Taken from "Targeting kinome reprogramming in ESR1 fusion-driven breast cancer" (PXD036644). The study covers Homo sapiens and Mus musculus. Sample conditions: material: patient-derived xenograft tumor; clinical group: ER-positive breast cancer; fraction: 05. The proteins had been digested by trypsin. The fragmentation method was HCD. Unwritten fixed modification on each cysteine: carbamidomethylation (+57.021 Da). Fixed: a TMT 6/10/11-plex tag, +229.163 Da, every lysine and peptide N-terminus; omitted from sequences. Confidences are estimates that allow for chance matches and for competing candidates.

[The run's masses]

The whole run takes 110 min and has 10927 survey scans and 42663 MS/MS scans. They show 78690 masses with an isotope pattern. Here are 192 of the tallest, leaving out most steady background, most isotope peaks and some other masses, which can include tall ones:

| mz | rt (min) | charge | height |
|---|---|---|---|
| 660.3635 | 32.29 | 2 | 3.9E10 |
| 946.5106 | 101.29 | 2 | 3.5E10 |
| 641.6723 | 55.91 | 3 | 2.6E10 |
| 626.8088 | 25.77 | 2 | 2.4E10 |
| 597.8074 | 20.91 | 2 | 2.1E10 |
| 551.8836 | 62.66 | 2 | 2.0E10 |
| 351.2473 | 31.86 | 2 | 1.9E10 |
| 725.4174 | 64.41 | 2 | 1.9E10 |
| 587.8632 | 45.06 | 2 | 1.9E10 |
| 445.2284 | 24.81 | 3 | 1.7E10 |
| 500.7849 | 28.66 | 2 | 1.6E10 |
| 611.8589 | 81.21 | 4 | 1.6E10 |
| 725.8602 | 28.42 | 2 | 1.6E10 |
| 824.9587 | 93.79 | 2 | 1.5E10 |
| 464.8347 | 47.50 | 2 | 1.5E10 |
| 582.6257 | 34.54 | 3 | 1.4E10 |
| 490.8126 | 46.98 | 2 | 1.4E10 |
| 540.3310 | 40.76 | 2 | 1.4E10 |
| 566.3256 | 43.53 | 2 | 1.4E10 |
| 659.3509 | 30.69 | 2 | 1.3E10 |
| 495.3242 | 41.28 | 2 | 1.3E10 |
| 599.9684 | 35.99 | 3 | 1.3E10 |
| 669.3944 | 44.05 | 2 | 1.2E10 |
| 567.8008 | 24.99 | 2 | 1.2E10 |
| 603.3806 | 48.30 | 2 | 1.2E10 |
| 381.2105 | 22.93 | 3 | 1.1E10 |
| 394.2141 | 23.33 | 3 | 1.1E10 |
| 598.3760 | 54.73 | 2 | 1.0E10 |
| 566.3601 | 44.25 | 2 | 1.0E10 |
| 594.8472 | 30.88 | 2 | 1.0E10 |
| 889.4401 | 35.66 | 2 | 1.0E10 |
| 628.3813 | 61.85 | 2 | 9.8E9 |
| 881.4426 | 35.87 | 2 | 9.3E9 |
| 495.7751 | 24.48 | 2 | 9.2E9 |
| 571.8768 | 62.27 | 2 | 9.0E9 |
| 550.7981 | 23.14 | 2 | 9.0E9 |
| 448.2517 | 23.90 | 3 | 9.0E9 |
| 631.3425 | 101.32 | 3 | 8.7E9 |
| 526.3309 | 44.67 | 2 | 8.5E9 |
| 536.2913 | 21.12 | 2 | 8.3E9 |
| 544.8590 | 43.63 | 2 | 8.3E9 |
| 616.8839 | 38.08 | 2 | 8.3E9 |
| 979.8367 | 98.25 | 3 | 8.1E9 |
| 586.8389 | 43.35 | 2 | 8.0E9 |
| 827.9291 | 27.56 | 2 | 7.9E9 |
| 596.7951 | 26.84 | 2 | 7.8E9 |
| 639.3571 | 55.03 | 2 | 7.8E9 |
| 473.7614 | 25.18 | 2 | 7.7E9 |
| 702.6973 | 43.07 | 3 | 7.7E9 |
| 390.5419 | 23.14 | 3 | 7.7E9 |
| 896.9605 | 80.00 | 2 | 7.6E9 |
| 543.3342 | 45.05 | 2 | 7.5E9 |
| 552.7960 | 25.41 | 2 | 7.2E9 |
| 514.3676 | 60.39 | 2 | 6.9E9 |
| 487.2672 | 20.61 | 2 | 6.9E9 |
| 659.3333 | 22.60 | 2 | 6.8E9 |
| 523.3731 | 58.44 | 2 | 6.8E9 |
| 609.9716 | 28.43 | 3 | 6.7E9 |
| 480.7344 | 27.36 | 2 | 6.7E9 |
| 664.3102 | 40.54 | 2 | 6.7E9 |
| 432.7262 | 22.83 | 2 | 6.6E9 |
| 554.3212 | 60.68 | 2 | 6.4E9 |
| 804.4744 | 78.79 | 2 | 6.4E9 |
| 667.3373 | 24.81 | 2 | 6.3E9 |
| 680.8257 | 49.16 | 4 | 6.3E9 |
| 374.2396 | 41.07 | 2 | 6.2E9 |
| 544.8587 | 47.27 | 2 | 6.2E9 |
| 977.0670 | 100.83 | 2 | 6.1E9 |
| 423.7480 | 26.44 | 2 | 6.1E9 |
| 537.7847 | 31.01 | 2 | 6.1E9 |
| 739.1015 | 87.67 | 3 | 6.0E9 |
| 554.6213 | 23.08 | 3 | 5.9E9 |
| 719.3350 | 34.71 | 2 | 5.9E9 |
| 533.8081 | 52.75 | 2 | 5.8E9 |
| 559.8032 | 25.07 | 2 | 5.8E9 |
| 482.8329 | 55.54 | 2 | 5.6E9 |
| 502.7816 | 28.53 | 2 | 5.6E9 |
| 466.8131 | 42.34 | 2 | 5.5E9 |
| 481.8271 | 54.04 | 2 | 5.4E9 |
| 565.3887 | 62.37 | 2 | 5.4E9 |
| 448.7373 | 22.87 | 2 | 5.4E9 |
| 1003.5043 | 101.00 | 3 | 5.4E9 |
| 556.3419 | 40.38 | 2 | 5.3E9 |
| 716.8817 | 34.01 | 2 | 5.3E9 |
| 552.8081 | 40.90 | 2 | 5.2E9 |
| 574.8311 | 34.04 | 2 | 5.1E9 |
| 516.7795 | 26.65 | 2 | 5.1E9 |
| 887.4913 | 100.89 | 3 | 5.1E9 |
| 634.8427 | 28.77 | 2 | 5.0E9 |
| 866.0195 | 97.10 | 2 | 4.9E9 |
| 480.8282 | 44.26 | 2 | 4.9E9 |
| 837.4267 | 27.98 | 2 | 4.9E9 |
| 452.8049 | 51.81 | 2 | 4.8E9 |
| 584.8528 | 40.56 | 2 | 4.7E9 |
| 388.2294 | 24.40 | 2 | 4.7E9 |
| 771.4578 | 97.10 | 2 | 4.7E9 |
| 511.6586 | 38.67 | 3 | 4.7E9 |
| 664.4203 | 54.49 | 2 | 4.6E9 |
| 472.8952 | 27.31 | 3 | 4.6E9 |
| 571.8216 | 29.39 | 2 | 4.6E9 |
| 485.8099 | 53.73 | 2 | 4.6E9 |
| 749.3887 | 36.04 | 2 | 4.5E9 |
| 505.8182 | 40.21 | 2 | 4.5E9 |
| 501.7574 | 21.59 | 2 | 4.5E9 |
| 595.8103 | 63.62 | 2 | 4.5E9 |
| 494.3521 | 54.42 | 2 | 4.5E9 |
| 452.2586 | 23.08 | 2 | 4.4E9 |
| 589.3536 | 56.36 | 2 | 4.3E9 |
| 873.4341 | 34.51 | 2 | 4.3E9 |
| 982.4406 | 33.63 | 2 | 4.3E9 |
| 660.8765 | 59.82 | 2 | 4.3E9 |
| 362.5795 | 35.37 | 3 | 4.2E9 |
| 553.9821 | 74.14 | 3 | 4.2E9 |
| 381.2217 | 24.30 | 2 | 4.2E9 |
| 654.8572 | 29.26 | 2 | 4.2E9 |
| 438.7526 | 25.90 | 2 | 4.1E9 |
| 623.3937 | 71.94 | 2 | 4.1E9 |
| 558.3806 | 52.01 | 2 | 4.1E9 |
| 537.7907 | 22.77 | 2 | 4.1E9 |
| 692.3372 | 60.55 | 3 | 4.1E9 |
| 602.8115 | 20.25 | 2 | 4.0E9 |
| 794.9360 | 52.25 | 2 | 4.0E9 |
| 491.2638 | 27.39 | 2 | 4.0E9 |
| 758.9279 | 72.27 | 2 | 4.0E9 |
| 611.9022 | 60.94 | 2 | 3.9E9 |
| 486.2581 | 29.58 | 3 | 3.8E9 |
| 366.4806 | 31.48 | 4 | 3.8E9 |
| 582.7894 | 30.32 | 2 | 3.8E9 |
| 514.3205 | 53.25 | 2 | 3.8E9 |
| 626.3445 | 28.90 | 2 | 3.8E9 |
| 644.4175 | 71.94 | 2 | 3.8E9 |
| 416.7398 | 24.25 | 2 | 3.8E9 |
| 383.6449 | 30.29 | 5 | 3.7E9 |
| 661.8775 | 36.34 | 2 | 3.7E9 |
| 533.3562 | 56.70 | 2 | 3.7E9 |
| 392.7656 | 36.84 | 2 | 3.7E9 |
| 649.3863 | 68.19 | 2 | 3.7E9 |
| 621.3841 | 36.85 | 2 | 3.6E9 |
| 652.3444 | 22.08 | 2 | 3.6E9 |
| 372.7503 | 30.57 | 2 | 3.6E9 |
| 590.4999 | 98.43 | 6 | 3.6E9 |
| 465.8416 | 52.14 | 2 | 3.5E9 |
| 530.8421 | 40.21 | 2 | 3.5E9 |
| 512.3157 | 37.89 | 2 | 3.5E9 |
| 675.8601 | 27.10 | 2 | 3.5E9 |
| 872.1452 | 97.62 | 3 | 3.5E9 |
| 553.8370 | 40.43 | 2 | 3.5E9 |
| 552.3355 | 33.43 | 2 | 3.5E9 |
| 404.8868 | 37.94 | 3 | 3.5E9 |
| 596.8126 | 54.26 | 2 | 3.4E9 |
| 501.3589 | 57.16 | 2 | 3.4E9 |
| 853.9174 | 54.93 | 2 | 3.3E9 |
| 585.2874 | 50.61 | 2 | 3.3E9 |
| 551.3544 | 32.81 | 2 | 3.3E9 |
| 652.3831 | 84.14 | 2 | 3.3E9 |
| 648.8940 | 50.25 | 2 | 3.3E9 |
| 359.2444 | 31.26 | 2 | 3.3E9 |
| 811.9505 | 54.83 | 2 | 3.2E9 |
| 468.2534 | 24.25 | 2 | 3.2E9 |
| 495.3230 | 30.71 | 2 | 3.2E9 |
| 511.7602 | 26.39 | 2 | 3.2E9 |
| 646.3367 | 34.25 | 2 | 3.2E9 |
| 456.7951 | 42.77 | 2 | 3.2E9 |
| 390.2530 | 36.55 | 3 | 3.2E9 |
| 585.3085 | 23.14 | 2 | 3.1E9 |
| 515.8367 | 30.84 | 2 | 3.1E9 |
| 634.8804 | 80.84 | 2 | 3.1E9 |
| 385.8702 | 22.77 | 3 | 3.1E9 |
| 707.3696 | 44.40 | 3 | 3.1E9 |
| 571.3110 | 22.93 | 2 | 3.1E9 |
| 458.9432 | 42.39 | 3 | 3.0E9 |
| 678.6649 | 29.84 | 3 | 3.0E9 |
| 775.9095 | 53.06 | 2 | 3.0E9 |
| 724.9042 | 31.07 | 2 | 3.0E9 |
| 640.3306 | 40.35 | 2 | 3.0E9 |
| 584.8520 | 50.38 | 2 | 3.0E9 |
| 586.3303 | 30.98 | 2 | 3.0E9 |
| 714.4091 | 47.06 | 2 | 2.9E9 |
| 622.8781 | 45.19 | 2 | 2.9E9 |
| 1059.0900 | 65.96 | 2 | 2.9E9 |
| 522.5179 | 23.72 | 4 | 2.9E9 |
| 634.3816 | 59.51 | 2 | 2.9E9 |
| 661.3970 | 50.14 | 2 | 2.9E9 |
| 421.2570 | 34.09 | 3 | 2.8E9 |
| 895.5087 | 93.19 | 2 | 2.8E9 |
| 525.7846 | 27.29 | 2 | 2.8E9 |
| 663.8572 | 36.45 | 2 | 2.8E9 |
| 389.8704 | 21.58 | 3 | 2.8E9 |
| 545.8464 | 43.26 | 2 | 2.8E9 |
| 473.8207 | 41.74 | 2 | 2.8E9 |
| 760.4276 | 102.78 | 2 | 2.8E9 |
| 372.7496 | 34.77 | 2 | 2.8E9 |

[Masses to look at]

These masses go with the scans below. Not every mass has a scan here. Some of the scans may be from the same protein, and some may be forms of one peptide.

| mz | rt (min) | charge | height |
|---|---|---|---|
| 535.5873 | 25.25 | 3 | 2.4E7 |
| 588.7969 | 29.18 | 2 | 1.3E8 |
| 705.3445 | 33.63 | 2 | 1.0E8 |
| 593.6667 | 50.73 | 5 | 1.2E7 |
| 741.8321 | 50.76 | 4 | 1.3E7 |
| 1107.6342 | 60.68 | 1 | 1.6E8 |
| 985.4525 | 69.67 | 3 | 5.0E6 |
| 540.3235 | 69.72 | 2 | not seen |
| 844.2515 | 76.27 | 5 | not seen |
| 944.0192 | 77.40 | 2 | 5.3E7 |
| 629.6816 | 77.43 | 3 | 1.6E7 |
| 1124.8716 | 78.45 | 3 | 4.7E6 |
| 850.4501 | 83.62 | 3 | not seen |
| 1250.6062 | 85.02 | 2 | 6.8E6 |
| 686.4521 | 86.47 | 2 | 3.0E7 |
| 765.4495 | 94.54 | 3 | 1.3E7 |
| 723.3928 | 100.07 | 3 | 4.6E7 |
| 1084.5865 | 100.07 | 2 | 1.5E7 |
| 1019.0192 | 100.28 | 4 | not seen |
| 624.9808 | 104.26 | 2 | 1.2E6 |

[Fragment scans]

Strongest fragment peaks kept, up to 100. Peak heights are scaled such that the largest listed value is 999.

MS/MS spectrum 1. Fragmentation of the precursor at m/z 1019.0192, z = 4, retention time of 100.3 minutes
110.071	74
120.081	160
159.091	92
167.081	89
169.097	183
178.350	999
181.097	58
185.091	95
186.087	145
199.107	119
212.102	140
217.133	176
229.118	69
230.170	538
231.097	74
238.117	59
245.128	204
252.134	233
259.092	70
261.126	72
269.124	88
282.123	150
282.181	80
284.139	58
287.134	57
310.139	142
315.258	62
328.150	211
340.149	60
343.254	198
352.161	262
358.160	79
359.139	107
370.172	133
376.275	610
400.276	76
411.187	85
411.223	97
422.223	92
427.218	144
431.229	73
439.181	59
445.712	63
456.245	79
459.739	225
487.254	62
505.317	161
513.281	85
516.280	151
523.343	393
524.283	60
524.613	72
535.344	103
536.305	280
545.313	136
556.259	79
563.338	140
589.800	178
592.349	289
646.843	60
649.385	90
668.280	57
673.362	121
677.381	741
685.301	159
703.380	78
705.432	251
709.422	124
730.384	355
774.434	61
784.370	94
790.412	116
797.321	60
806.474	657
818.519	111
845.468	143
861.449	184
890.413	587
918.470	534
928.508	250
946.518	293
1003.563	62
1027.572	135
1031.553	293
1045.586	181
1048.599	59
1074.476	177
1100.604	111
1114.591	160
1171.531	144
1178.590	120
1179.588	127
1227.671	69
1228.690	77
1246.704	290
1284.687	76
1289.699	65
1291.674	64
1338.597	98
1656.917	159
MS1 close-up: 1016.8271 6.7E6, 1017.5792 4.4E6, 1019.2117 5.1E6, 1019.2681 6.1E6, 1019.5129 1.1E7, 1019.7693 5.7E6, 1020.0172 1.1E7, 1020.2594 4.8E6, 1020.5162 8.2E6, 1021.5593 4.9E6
Sequence: IGYNPATVPFVPISGWHGDNMLEPSPNM(+15.99)PWFK
Estimated confidence: low
Other candidates: IGYNPATVPFVPISGWHGDNM(+15.99)LEPSPNMPWFK [low]
These differ only in where the modification sits.
Ions assigned, taking the likeliest candidate:
immonium H	110.071
immonium F	120.081
immonium W	159.091
cleaved tag	230.170
a1	315.258
b1	343.254
int PNM(+15.99)	359.139
y1	376.275
b2	400.276
int EPSP	411.187
int LEPS	427.218
y2	523.343
a3	535.344
b3	563.338
a4	649.385
b4	677.381
y3	709.422
b5	774.434
y4	806.474
b6	845.468
b7-H2O	928.508
b7	946.518
b8-H2O	1027.572
b8	1045.586
y7-CH4SO	1100.604
y9-CH4SO	1284.687
b10	1289.699

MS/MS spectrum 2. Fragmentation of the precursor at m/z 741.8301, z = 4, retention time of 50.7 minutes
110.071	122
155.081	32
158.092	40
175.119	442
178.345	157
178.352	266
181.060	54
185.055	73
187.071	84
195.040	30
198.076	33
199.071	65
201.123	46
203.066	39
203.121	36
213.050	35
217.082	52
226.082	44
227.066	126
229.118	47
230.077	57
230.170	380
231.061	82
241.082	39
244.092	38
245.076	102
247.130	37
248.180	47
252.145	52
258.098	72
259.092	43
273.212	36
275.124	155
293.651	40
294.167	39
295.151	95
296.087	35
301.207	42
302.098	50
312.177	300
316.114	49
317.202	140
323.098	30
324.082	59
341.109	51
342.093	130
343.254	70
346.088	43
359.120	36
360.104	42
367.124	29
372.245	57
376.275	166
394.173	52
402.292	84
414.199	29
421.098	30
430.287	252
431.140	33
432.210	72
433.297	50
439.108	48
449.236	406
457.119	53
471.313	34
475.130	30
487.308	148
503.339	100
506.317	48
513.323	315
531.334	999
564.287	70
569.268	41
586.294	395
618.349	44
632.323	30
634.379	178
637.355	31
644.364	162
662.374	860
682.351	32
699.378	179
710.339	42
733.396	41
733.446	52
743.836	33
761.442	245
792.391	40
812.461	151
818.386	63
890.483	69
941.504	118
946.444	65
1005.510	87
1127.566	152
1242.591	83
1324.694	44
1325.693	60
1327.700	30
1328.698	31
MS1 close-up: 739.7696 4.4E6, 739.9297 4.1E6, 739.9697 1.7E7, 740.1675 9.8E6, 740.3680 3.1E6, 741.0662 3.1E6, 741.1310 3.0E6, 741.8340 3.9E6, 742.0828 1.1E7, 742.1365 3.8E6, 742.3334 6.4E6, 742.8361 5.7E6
Sequence: SLTMVEDNEDDDEDGEELLHHHR
Estimated confidence: high
Ions assigned:
immonium H	110.071
y1-NH3	158.092
y1	175.119
int GE	187.071
int VE-CO	201.123
int DD-CO	203.066
int ED-CO	217.082
int NE-H2O	226.082
int ED-H2O	227.066
int VE	229.118
int DN	230.077
cleaved tag	230.170
int DD	231.061
int EE-H2O	241.082
int NE	244.092
int ED	245.076
int HH-CO	247.130
int EE	259.092
int HH	275.124
y4 2+	293.651
y2-H2O	294.167
y2-NH3	295.151
int EDG	302.098
y2	312.177
int GEE	316.114
b1	317.202
int EDN-H2O	341.109
int EDD-H2O	342.093
int DDD	346.088
int EDN	359.120
int EDD	360.104
a2	402.292
b2	430.287
int EDGE	431.140
y3-NH3	432.210
y3	449.236
int EDDD	475.130
a3	503.339
b3-H2O	513.323
b3	531.334
y9 2+	564.287
y4-NH3	569.268
y4	586.294
a4	634.379
b4-H2O	644.364
b4	662.374
y5-NH3	682.351
y5	699.378
a5	733.446
y12 2+	743.836
b5	761.442
y6	812.461
b6	890.483
y7	941.504
b7	1005.510
y9	1127.566
y10	1242.591

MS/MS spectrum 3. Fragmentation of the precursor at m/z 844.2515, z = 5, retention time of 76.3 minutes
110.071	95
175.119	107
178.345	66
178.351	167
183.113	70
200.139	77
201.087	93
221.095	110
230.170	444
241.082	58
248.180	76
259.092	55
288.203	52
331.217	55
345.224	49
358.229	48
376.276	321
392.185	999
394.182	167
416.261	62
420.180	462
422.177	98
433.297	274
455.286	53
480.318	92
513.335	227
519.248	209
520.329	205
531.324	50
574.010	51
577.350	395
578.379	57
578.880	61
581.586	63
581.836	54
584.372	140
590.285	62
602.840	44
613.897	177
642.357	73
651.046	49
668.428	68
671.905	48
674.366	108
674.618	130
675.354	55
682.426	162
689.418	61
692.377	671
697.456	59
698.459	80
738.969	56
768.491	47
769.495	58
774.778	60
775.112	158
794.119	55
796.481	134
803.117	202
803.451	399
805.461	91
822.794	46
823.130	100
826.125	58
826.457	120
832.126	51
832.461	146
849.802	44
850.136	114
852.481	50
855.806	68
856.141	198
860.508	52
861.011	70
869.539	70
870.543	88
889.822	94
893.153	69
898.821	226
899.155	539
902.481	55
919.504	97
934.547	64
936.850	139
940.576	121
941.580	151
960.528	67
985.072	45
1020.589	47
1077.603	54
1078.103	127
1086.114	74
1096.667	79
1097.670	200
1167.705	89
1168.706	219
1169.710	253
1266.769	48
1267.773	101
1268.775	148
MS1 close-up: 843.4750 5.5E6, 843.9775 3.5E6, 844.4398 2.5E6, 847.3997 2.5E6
Sequence: TIGTKPVAHIDQFTADM(+15.99)LGSAELAEEVNLNGSGK
Estimated confidence: fairly high
Ions assigned:
immonium H	110.071
cleaved tag	230.170
b1	331.217
y1	376.276
y2	433.297
b9 3+	455.286
b5 2+	480.318
y3	520.329
b11 3+	531.324
b12 3+	574.010
y4	577.350
b7 2+	578.379
b7 2+ iso1	578.880
b8 2+	613.897
y5-NH3	674.366
b9 2+	682.426
b10 2+	738.969
b11 2+	796.481
b12 2+	860.508
b12 2+ iso1	861.011
b16 2+	1077.603
b16 2+ iso1	1078.103

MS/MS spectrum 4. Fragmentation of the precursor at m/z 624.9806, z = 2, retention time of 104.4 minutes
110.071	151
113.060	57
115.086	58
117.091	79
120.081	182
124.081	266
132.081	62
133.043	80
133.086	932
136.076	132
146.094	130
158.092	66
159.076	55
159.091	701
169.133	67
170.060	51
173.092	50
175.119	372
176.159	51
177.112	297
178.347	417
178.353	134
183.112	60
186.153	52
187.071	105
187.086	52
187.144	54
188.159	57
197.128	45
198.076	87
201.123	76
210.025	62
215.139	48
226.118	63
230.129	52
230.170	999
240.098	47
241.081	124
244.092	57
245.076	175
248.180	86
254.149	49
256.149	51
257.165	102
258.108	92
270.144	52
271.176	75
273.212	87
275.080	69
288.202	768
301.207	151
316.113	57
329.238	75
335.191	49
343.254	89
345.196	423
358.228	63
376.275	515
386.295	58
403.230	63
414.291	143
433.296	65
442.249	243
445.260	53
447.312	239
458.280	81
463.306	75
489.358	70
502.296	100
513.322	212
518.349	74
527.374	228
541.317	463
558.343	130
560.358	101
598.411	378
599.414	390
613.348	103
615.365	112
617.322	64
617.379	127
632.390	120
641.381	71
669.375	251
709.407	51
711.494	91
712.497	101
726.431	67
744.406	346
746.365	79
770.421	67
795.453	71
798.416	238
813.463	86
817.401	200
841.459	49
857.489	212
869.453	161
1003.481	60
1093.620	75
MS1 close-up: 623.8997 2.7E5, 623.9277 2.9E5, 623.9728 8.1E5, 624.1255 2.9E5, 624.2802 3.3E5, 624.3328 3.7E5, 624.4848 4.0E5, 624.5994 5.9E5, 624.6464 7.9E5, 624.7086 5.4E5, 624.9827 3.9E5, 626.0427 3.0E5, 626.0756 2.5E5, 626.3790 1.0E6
Sequence: no reliable match

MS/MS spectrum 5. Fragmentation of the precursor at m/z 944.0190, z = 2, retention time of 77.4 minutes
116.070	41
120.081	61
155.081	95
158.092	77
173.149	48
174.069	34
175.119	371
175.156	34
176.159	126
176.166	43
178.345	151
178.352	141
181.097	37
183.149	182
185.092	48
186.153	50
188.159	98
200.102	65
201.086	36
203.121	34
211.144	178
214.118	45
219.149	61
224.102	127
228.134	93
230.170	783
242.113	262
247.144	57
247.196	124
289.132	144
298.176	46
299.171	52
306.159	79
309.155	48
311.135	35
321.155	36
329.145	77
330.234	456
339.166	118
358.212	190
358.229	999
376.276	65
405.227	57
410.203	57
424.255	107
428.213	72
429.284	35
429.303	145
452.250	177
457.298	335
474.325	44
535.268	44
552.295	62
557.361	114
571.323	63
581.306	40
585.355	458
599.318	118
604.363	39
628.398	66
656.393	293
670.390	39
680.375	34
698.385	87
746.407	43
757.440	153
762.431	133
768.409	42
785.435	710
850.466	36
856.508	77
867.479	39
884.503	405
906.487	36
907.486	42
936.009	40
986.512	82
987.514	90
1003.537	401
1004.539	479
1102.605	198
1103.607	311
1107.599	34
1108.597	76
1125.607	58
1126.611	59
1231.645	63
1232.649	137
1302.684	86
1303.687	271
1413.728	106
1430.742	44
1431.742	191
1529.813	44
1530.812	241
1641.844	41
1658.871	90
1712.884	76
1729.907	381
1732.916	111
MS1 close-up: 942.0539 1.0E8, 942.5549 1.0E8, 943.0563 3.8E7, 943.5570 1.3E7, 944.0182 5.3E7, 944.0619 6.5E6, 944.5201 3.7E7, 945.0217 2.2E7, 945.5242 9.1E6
Sequence: QVQAEVPGSPIFVMR
Estimated confidence: high
Ions assigned:
immonium F	120.081
int PG	155.081
y1-NH3	158.092
y1	175.119
int PI-CO	183.149
int SP	185.092
int QA	200.102
int AE	201.086
int PI	211.144
int FV-CO	219.149
int PGS-H2O	224.102
int VQ	228.134
cleaved tag	230.170
int PGS	242.113
int FV	247.144
y2-NH3	289.132
int SPI	298.176
int VQA	299.171
y2	306.159
int QAE-H2O	311.135
int QAE	329.145
a1	330.234
int PGSP	339.166
int PIF	358.212
b1	358.229
y3	405.227
int VQAE	428.213
a2	429.303
int PGSPI	452.250
b2	457.298
y4-NH3	535.268
y4	552.295
a3	557.361
b3	585.355
int PGSPIF	599.318
a4	628.398
b4	656.393
a5	757.440
y6	762.431
b5-NH3	768.409
b5	785.435
a6	856.508
b6-NH3	867.479
b6	884.503
y8	906.487
y9-NH3	986.512
y9-NH3 iso1	987.514
y9	1003.537
y9 iso1	1004.539
y10	1102.605
b9-H2O	1107.599
b9	1125.607
b9 iso1	1126.611
y11	1231.645
y12	1302.684
y13-NH3	1413.728
y13	1430.742
y14	1529.813

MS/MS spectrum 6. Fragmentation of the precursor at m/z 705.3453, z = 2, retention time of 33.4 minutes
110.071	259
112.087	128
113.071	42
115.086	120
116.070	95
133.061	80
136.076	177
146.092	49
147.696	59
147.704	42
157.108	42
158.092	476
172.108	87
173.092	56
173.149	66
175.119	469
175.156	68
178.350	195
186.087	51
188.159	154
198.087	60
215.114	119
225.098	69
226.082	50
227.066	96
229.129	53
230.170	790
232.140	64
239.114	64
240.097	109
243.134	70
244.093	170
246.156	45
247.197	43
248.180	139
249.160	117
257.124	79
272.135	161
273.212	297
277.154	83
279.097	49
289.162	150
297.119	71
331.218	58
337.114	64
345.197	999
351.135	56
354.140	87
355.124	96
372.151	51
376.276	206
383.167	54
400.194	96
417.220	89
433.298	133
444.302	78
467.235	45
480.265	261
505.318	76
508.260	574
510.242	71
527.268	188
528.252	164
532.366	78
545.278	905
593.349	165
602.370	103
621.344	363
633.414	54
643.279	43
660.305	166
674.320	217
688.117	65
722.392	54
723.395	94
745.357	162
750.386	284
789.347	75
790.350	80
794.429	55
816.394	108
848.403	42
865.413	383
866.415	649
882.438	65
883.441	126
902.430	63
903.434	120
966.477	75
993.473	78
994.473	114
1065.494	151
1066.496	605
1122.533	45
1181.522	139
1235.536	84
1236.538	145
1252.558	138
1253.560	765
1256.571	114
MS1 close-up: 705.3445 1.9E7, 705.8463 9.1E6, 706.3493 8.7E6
Sequence: DYLEDQQGGR
Estimated confidence: high
Ions assigned:
immonium R-NH3	112.087
immonium Y	136.076
y1-H2O	157.108
y1-NH3	158.092
y1	175.119
int QG	186.087
y2-NH3	215.114
int QQ-CO	229.129
cleaved tag	230.170
y2	232.140
int LE	243.134
int DQ	244.093
int YL-CO	249.160
int QQ	257.124
y3-NH3	272.135
int YL	277.154
y3	289.162
b1	345.197
int DQQ	372.151
y4-NH3	400.194
y4	417.220
a2	480.265
b2	508.260
y5-NH3	528.252
y5	545.278
a3	593.349
b3	621.344
y6-NH3	643.279
y6	660.305
a4	722.392
b4	750.386
y7	789.347
b5	865.413
y8	902.430
b6	993.473
y9	1065.494

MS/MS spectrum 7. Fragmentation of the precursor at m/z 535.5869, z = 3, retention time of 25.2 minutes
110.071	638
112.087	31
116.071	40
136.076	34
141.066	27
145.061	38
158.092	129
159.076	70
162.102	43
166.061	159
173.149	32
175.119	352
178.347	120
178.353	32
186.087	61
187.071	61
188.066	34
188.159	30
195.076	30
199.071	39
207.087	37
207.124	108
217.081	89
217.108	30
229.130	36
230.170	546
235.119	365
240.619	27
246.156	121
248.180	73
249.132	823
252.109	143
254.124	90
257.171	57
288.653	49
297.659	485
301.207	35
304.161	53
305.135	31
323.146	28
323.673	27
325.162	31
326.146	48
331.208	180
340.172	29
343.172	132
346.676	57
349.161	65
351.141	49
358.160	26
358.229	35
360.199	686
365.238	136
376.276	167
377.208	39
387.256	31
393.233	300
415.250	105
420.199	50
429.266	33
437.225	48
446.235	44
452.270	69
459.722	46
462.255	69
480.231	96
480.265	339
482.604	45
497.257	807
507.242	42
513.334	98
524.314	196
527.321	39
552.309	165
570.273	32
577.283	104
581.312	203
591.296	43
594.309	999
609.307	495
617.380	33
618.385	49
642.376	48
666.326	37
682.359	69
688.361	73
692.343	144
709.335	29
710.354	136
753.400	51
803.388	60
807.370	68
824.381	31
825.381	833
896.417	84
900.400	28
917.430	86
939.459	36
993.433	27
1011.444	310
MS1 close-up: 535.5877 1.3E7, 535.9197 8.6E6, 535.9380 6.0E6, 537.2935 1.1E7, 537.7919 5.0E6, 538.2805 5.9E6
Sequence: YSETDADPHNAR
Estimated confidence: high
Ions assigned:
immonium H	110.071
immonium R-NH3	112.087
immonium Y	136.076
y1-NH3	158.092
int DA-CO	159.076
y1	175.119
int NA	186.087
int DA	187.071
int SE-H2O	199.071
int PH-CO	207.124
int SE	217.081
y2-NH3	229.130
cleaved tag	230.170
int PH	235.119
y4-NH3 2+	240.619
y2	246.156
y4 2+	249.132
int HN	252.109
y5 2+	297.659
int HNA	323.146
y3-NH3	343.172
int PHN	349.161
y3	360.199
a1	365.238
b1	393.233
int PHNA	420.199
a2	452.270
b2-H2O	462.255
y4-NH3	480.231
b2	480.265
y4	497.257
y5-NH3	577.283
a3	581.312
b3-H2O	591.296
y5	594.309
b3	609.307
a4	682.359
b4-H2O	692.343
y6	709.335
b4	710.354
b5-H2O	807.370
b5	825.381
b6	896.417
b7-H2O	993.433
b7	1011.444

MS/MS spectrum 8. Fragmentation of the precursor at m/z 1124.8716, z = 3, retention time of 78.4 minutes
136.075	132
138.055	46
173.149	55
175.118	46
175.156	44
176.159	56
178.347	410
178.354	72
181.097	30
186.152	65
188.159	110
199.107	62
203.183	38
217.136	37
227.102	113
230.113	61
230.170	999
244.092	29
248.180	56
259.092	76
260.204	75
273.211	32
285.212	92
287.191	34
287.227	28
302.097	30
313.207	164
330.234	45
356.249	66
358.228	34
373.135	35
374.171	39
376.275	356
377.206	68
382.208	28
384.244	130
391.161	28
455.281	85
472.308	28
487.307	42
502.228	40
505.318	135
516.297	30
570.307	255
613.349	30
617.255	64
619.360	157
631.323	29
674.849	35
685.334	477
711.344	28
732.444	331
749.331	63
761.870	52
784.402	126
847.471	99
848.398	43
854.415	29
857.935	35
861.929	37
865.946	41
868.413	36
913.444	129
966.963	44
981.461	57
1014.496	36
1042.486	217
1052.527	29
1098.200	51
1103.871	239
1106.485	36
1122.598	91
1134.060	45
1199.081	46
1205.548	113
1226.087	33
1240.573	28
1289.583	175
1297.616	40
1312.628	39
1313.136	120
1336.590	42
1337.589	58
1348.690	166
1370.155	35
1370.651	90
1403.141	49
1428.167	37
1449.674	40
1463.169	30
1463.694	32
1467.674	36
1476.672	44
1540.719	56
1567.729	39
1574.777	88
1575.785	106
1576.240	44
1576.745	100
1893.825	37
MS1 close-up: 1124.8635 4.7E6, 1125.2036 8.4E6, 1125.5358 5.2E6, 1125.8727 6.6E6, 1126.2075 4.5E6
Sequence: M(+15.99)AADDVEEYMIERPEPEFQDLNEK
Estimated confidence: high
Ions assigned:
immonium Y	136.075
cleaved tag	230.170
int ADD	302.097
int AADD	373.135
int MIE	374.171
y1	376.275
b1	377.206
b2-CH4SO	384.244
int FQD	391.161
b3-CH4SO	455.281
y2-H2O	487.307
int PEFQ	502.228
y2	505.318
b4-CH4SO	570.307
int PEFQD	617.255
y3	619.360
y9 2+	674.849
b5-CH4SO	685.334
y4	732.444
b5	749.331
b6-CH4SO	784.402
y5	847.471
b6	848.398
y12 2+	865.946
b7-CH4SO	913.444
b8-CH4SO	1042.486
y15 2+	1052.527
b8	1106.485
y7	1122.598
y16 2+	1134.060
b9-CH4SO	1205.548
y19 2+	1312.628
b10-CH4SO	1336.590
b10-CH4SO iso1	1337.589
y9	1348.690
y20 2+	1370.155
y20 2+ iso1	1370.651
b11-CH4SO	1449.674
y22 2+	1463.169
y11	1574.777
y11 iso1	1575.785

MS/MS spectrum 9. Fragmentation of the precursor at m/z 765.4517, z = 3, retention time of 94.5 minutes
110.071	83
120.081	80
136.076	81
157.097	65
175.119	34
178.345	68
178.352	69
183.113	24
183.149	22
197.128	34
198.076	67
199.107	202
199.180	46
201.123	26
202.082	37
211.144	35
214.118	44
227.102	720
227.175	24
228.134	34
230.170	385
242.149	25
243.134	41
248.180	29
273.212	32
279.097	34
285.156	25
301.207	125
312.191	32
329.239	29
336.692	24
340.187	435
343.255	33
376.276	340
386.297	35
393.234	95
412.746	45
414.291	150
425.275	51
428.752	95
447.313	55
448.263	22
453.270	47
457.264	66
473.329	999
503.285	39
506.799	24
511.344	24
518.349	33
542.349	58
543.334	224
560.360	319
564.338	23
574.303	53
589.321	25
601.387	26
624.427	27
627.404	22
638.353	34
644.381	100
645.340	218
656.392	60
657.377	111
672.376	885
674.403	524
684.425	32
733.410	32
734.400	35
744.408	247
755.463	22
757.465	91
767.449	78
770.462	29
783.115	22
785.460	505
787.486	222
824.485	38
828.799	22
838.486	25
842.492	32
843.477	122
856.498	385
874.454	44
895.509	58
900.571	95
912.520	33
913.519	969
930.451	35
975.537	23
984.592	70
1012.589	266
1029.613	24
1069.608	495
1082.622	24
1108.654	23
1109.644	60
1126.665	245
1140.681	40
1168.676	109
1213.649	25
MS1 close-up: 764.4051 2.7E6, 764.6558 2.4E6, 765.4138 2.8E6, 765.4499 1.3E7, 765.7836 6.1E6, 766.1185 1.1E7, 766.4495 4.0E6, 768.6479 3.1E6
Sequence: AIEEIAGVGVPELINSPK
Estimated confidence: high
Ions assigned:
int GV	157.097
int VP	197.128
int PE-CO	199.107
int LI-CO	199.180
int NS	202.082
int GVG	214.118
int PE	227.102
int LI	227.175
int IN	228.134
cleaved tag	230.170
int IAG	242.149
int IE	243.134
a1	273.212
int AGVG	285.156
b1	301.207
int PEL	340.187
y1	376.276
a2	386.297
b2	414.291
int PELI	453.270
y2	473.329
y7-NH3 2+	506.799
y3-H2O	542.349
b3	543.334
y3	560.360
a4	644.381
y4-H2O	656.392
y4-NH3	657.377
b4	672.376
y4	674.403
a5	757.465
b5-H2O	767.449
y5-NH3	770.462
b5	785.460
y5	787.486
b6-H2O	838.486
b6	856.498
b7-H2O	895.509
y6	900.571
b7	913.519
a8	984.592
b8	1012.589
y7	1029.613
b9	1069.608
y8-H2O	1108.654
y8-NH3	1109.644
y8	1126.665
a10	1140.681
b10	1168.676

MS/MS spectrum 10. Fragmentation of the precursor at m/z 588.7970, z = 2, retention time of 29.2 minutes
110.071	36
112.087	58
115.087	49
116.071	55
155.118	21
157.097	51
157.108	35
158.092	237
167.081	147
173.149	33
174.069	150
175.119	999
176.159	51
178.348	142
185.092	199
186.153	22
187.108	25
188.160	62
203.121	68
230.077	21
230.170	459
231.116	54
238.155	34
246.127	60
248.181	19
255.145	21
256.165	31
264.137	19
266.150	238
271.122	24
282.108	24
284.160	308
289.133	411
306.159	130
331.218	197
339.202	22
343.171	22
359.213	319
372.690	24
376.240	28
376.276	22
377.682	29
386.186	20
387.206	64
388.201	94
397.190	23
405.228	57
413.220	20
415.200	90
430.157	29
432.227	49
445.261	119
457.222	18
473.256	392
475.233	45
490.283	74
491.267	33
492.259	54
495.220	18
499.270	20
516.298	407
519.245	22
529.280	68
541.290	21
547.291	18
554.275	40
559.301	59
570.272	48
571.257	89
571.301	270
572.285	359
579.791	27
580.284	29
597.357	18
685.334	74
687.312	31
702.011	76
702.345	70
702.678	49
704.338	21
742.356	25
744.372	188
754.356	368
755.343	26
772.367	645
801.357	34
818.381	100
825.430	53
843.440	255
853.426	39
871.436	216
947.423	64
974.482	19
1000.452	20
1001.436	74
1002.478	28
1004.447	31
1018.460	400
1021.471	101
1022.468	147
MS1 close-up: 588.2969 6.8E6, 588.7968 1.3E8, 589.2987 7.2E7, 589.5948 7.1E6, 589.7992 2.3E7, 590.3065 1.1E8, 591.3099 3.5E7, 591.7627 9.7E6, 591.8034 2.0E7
Sequence: ENDPSVMR
Estimated confidence: high
Ions assigned:
immonium R-NH3	112.087
int PS-CO	157.097
y1-H2O	157.108
y1-NH3	158.092
int PS-H2O	167.081
y1	175.119
int PS	185.092
int SV	187.108
int VM-CO	203.121
int ND	230.077
cleaved tag	230.170
int VM	231.116
int PSV-H2O	266.150
int PSV	284.160
y2-NH3	289.133
y2	306.159
a1	331.218
b1	359.213
y3-NH3	388.201
y3	405.228
int PSVM	415.200
a2	445.261
b2	473.256
y4-NH3	475.233
y4	492.259
b3-H2O	570.272
b3-NH3	571.257
y5-H2O	571.301
y5-NH3	572.285
p-H2O 2+	579.791
p-NH3 2+	580.284
b4	685.334
y6-NH3	687.312
y6	704.338
a5	744.372
b5-H2O	754.356
b5-NH3	755.343
b5	772.367
y7-NH3	801.357
y7	818.381
a6	843.440
b6-H2O	853.426
b6	871.436
a7	974.482
b7	1002.478

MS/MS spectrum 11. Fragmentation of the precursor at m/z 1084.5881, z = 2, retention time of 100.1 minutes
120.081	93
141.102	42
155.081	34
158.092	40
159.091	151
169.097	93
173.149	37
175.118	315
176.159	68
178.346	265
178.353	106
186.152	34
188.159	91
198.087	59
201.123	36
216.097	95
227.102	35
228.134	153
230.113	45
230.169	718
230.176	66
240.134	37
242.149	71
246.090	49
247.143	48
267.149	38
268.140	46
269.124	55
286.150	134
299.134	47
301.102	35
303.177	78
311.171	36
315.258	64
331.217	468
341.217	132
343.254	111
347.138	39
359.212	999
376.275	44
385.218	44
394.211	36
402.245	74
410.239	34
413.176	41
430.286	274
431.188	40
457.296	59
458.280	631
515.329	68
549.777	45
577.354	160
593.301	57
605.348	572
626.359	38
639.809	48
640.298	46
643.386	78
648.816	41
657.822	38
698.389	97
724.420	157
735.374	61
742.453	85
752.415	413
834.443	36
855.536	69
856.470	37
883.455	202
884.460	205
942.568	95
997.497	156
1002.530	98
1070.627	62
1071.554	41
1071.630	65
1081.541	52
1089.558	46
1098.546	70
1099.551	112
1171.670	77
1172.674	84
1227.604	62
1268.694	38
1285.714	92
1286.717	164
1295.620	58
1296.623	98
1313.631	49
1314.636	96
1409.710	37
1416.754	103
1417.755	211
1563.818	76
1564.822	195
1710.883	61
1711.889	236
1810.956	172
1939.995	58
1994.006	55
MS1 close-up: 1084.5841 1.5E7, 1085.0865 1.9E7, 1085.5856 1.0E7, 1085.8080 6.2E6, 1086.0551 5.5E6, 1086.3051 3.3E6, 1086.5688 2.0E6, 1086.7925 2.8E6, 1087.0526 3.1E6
Sequence: EVFFMNTQSIVQLVQR
Estimated confidence: high
Ions assigned:
immonium F	120.081
y1-NH3	158.092
y1	175.118
int NT-H2O	198.087
int SI	201.123
int NT	216.097
int VQ	228.134
int TQ	230.113
cleaved tag	230.169
int QL	242.149
int MN	246.090
int VF	247.143
y2-NH3	286.150
y2	303.177
a1	331.217
int IVQ	341.217
int MNT	347.138
b1	359.212
y3-NH3	385.218
int VFF	394.211
y3	402.245
a2	430.286
int NTQS	431.188
b2	458.280
y4	515.329
a3	577.354
b3	605.348
y5-NH3	626.359
y5	643.386
a4	724.420
y6	742.453
b4	752.415
y7	855.536
b5	883.455
b5 iso1	884.460
y8	942.568
b6	997.497
y9	1070.627
y9 iso1	1071.630
b7	1098.546
y10	1171.670
y10 iso1	1172.674
y11-NH3	1268.694
y11	1285.714
b9-H2O	1295.620
b9	1313.631
y12	1416.754
y13	1563.818
y14	1710.883

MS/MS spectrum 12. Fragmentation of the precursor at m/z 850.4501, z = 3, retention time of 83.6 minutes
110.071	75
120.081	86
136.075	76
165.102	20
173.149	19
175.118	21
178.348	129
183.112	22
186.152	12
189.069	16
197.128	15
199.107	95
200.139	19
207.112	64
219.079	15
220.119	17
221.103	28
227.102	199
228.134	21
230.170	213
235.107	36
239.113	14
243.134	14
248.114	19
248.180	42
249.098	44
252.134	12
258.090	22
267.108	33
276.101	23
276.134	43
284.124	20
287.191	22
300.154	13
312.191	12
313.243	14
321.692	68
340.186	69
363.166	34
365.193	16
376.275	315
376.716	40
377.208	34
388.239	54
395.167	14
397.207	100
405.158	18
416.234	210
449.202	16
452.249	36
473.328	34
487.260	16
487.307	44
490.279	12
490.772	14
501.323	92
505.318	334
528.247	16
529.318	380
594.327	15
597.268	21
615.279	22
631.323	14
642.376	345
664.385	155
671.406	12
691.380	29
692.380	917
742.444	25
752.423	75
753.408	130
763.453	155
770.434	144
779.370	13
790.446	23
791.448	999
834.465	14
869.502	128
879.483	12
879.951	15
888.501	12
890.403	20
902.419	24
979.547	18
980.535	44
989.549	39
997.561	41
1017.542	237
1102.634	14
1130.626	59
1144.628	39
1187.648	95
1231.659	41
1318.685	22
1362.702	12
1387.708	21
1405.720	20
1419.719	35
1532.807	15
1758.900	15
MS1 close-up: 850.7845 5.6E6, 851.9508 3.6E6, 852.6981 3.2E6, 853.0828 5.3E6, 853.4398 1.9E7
Sequence: GEIYVPELGMSFQVQHEK
Estimated confidence: high
Ions assigned:
immonium H	110.071
immonium F	120.081
immonium Y	136.075
int GM	189.069
int VP	197.128
int PE-CO	199.107
int QV-CO	200.139
int SF-CO	207.112
int MS	219.079
int PE	227.102
int QV	228.134
cleaved tag	230.170
int SF	235.107
int HE-CO	239.113
int EI	243.134
int HE-H2O	249.098
int GMS-H2O	258.090
int HE	267.108
int GMS	276.101
int FQ	276.134
b1	287.191
int ELG	300.154
y3 2+	321.692
int PEL	340.186
int SFQ	363.166
int VQH	365.193
y1	376.275
y4-H2O 2+	376.716
y4-NH3 2+	377.208
a2	388.239
int QHE	395.167
int PELG	397.207
b2	416.234
y2-H2O	487.307
y6-H2O 2+	490.279
y6-NH3 2+	490.772
a3	501.323
y2	505.318
int PELGM	528.247
b3	529.318
int PELGMS	615.279
y3	642.376
a4	664.385
b4	692.380
y4-H2O	752.423
y4-NH3	753.408
a5	763.453
y4	770.434
b5	791.448
y5	869.502
y13 2+	879.951
b6	888.501
y6-H2O	979.547
y6-NH3	980.535
a7	989.549
y6	997.561
b7	1017.542
a8	1102.634
b8	1130.626
y7	1144.628
b9	1187.648
y8	1231.659
b10	1318.685
y9	1362.702
b11-H2O	1387.708
b11	1405.720
y10	1419.719
y11	1532.807
y13	1758.900

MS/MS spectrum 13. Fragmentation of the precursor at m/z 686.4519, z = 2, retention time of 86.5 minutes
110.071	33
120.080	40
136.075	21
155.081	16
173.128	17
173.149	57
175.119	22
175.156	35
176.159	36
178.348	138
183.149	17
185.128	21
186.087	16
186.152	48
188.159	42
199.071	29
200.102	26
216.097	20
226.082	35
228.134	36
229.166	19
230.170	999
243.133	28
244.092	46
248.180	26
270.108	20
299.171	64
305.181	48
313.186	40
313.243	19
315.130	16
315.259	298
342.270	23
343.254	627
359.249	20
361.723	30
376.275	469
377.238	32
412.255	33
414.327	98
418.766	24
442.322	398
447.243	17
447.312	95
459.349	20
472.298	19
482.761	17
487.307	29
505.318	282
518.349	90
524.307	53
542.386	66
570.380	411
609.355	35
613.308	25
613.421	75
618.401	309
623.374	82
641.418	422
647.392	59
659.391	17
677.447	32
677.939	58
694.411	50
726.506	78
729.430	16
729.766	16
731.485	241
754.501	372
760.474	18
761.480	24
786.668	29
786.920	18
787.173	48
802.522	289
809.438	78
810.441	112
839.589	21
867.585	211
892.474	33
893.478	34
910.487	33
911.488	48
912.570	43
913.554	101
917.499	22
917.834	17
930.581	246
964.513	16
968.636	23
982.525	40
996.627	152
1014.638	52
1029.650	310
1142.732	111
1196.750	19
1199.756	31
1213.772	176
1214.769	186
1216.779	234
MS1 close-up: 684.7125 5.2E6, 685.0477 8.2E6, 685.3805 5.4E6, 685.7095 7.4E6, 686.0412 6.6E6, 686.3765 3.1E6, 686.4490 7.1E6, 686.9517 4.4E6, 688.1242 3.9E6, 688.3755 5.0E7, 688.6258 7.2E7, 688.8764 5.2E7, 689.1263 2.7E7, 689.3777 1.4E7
Sequence: LVQALLEK
Estimated confidence: high
Ions assigned:
int AL	185.128
int QA	200.102
int VQ	228.134
cleaved tag	230.170
int LE	243.133
int VQA	299.171
int QAL	313.186
a1	315.259
b1	343.254
y1-NH3	359.249
y1	376.275
int VQAL	412.255
a2	414.327
b2	442.322
y2-H2O	487.307
y2	505.318
a3	542.386
b3	570.380
a4	613.421
y3	618.401
b4	641.418
p-H2O 2+	677.447
p-NH3 2+	677.939
a5	726.506
y4	731.485
b5	754.501
y5	802.522
a6	839.589
b6	867.585
y6-H2O	912.570
y6-NH3	913.554
y6	930.581
a7	968.636
b7	996.627
y7	1029.650
Another precursor seems to contribute: FFVADTANEALEAAK, charge 3, m/z 685.71; its peaks: y2 447.312, y3 518.349, b2 524.307, b3 623.374, y4 647.392, b4 694.411, y5 760.474, b5 809.438, b6 910.487

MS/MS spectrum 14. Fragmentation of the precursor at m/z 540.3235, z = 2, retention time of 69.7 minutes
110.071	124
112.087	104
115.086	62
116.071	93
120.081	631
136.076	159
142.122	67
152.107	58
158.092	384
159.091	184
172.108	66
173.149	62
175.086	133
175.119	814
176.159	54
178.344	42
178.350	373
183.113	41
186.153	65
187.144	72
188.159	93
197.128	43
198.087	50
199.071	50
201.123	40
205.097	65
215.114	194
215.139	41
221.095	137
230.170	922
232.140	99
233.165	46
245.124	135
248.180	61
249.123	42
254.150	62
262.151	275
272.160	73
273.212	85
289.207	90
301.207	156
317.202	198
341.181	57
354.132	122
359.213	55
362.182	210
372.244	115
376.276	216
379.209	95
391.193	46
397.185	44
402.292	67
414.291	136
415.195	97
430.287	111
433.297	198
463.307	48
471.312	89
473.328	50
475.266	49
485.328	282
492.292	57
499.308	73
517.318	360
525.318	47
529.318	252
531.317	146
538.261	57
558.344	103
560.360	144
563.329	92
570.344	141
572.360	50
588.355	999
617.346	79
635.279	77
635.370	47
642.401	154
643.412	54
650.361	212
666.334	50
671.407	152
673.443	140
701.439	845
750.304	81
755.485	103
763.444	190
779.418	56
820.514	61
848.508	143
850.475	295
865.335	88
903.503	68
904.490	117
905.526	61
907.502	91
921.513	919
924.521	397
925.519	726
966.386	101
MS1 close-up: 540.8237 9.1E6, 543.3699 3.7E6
Sequence: SLSALFGR
Estimated confidence: high
Ions assigned:
immonium R-NH3	112.087
immonium F	120.081
y1-NH3	158.092
y1	175.119
y2-NH3	215.114
cleaved tag	230.170
y2	232.140
int LSA-H2O	254.150
int LSA	272.160
a1	289.207
b1	317.202
y3-NH3	362.182
y3	379.209
a2	402.292
b2	430.287
y4-NH3	475.266
y4	492.292
b3-H2O	499.308
b3	517.318
p-H2O 2+	531.317
a4	560.360
y5	563.329
b4-H2O	570.344
b4	588.355
y6	650.361
a5	673.443
b5	701.439
y7	763.444
a6	820.514
b6	848.508
b7	905.526

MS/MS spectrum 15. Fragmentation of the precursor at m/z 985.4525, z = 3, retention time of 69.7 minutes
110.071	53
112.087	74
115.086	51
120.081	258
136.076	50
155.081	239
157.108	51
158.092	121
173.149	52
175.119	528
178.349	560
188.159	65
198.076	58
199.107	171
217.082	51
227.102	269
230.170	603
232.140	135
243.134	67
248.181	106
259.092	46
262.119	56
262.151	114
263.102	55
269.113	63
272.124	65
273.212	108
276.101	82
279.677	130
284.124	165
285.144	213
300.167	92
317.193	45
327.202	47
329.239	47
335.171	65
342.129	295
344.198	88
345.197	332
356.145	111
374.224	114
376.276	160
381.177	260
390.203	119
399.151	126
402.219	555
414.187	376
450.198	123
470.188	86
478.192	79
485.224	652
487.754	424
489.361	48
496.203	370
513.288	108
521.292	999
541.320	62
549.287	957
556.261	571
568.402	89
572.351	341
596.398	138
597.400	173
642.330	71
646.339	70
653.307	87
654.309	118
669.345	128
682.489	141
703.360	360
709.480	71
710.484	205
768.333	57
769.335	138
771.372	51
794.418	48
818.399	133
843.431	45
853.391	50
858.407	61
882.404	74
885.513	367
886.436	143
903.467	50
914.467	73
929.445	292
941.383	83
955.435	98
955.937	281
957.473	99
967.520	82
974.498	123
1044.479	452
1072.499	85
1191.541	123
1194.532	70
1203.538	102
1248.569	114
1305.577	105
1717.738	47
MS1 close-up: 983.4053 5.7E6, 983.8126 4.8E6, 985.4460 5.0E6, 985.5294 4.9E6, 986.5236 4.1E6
Sequence: no confident match

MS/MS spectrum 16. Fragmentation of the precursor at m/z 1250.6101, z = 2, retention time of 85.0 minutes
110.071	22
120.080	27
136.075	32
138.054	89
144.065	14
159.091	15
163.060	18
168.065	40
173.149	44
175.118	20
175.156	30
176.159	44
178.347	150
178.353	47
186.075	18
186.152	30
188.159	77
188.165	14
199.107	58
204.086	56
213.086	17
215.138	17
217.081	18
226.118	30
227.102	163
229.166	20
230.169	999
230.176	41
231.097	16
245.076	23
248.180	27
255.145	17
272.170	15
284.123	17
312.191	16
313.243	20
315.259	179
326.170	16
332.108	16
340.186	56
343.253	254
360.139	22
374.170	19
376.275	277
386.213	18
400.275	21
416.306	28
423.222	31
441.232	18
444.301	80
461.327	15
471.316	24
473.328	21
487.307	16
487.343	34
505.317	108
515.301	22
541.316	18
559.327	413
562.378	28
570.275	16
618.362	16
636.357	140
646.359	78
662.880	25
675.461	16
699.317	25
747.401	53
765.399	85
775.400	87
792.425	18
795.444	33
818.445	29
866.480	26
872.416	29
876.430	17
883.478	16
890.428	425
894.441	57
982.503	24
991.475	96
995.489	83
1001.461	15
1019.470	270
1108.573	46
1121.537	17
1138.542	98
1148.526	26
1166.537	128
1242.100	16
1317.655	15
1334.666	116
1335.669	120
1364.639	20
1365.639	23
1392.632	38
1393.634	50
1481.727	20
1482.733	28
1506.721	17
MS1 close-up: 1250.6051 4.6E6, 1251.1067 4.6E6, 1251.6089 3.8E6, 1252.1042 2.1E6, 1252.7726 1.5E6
Sequence: LTDSEDEFPEITEEMEK
Estimated confidence: high
Ions assigned:
immonium F	120.080
int PE-CO	199.107
int TE-H2O	213.086
int IT	215.138
int TD	217.081
int PE	227.102
cleaved tag	230.169
int TE	231.097
int ED	245.076
a1	315.259
int DSE	332.108
int PEI	340.186
b1	343.253
int TEE	360.139
int EFP	374.170
y1	376.275
a2	416.306
int PEIT	441.232
b2	444.301
y2-H2O	487.307
y2	505.317
b3-H2O	541.316
b3	559.327
int PEITE	570.275
a4	618.362
y3	636.357
b4	646.359
int PEITEE	699.317
y4	765.399
b5	775.400
b6-H2O	872.416
y5-H2O	876.430
b6	890.428
y5	894.441
a7	991.475
y6	995.489
b7-H2O	1001.461
b7	1019.470
y7	1108.573
a8	1138.542
b8-H2O	1148.526
b8	1166.537
p-NH3 2+	1242.100
y9	1334.666
y9 iso1	1335.669
a10	1364.639
a10 iso1	1365.639
b10	1392.632
b10 iso1	1393.634
y10	1481.727
y10 iso1	1482.733

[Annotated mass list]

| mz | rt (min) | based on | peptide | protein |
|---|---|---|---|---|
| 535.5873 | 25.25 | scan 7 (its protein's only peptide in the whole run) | YSETDADPHNAR | SCD5 (rests on one peptide) |
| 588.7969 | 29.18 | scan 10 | ENDPSVMR | Acaca |
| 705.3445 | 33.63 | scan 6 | DYLEDQQGGR | FDFT1 |
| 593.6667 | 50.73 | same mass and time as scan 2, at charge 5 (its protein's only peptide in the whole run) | SLTMVEDNEDDDEDGEELLHHHR | Lmna (rests on one peptide) |
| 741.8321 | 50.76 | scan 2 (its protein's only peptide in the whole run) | SLTMVEDNEDDDEDGEELLHHHR | Lmna (rests on one peptide) |
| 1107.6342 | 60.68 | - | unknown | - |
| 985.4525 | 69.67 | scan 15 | unknown | - |
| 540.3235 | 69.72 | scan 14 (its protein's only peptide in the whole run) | SLSALFGR | B4GALT3 (rests on one peptide) |
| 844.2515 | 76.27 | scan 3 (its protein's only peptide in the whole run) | TIGTKPVAHIDQFTADM(+15.99)LGSAELAEEVNLNGSGK | CCT4 (rests on one peptide) |
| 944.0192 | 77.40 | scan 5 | QVQAEVPGSPIFVMR | Acaca |
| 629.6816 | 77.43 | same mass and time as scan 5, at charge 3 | QVQAEVPGSPIFVMR | Acaca |
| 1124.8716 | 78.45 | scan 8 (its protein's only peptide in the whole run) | M(+15.99)AADDVEEYMIERPEPEFQDLNEK | PDCD10 (rests on one peptide) |
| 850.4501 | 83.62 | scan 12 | GEIYVPELGMSFQVQHEK | MDN1 |
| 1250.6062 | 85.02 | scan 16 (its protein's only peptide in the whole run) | LTDSEDEFPEITEEMEK | SENP1 (rests on one peptide) |
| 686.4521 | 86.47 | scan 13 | LVQALLEK | MDN1 |
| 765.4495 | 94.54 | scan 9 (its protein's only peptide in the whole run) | AIEEIAGVGVPELINSPK | FANCD2 (rests on one peptide) |
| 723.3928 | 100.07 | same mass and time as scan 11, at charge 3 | EVFFMNTQSIVQLVQR | Acaca (or a close relative) |
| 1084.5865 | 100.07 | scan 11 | EVFFMNTQSIVQLVQR | Acaca (or a close relative) |
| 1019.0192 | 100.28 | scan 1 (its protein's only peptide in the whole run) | IGYNPATVPFVPISGWHGDNMLEPSPNM(+15.99)PWFK (site uncertain) | EEF1A2 (rests on one peptide) |
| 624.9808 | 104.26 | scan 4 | unknown | - |

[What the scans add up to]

- Scans 5, 10 and 11: 3 peptides of Acetyl-CoA carboxylase 1 (Acaca, Q5SWU9, Mus musculus). These scans cover residues 335-349, 747-754 and 958-973 of its 2345 residues. 1 of the peptides could also come from a close relative.
- Scans 12 and 13: 2 peptides of Midasin (MDN1, Q9NU22). These scans cover residues 1844-1861 and 2407-2414 of its 5596 residues.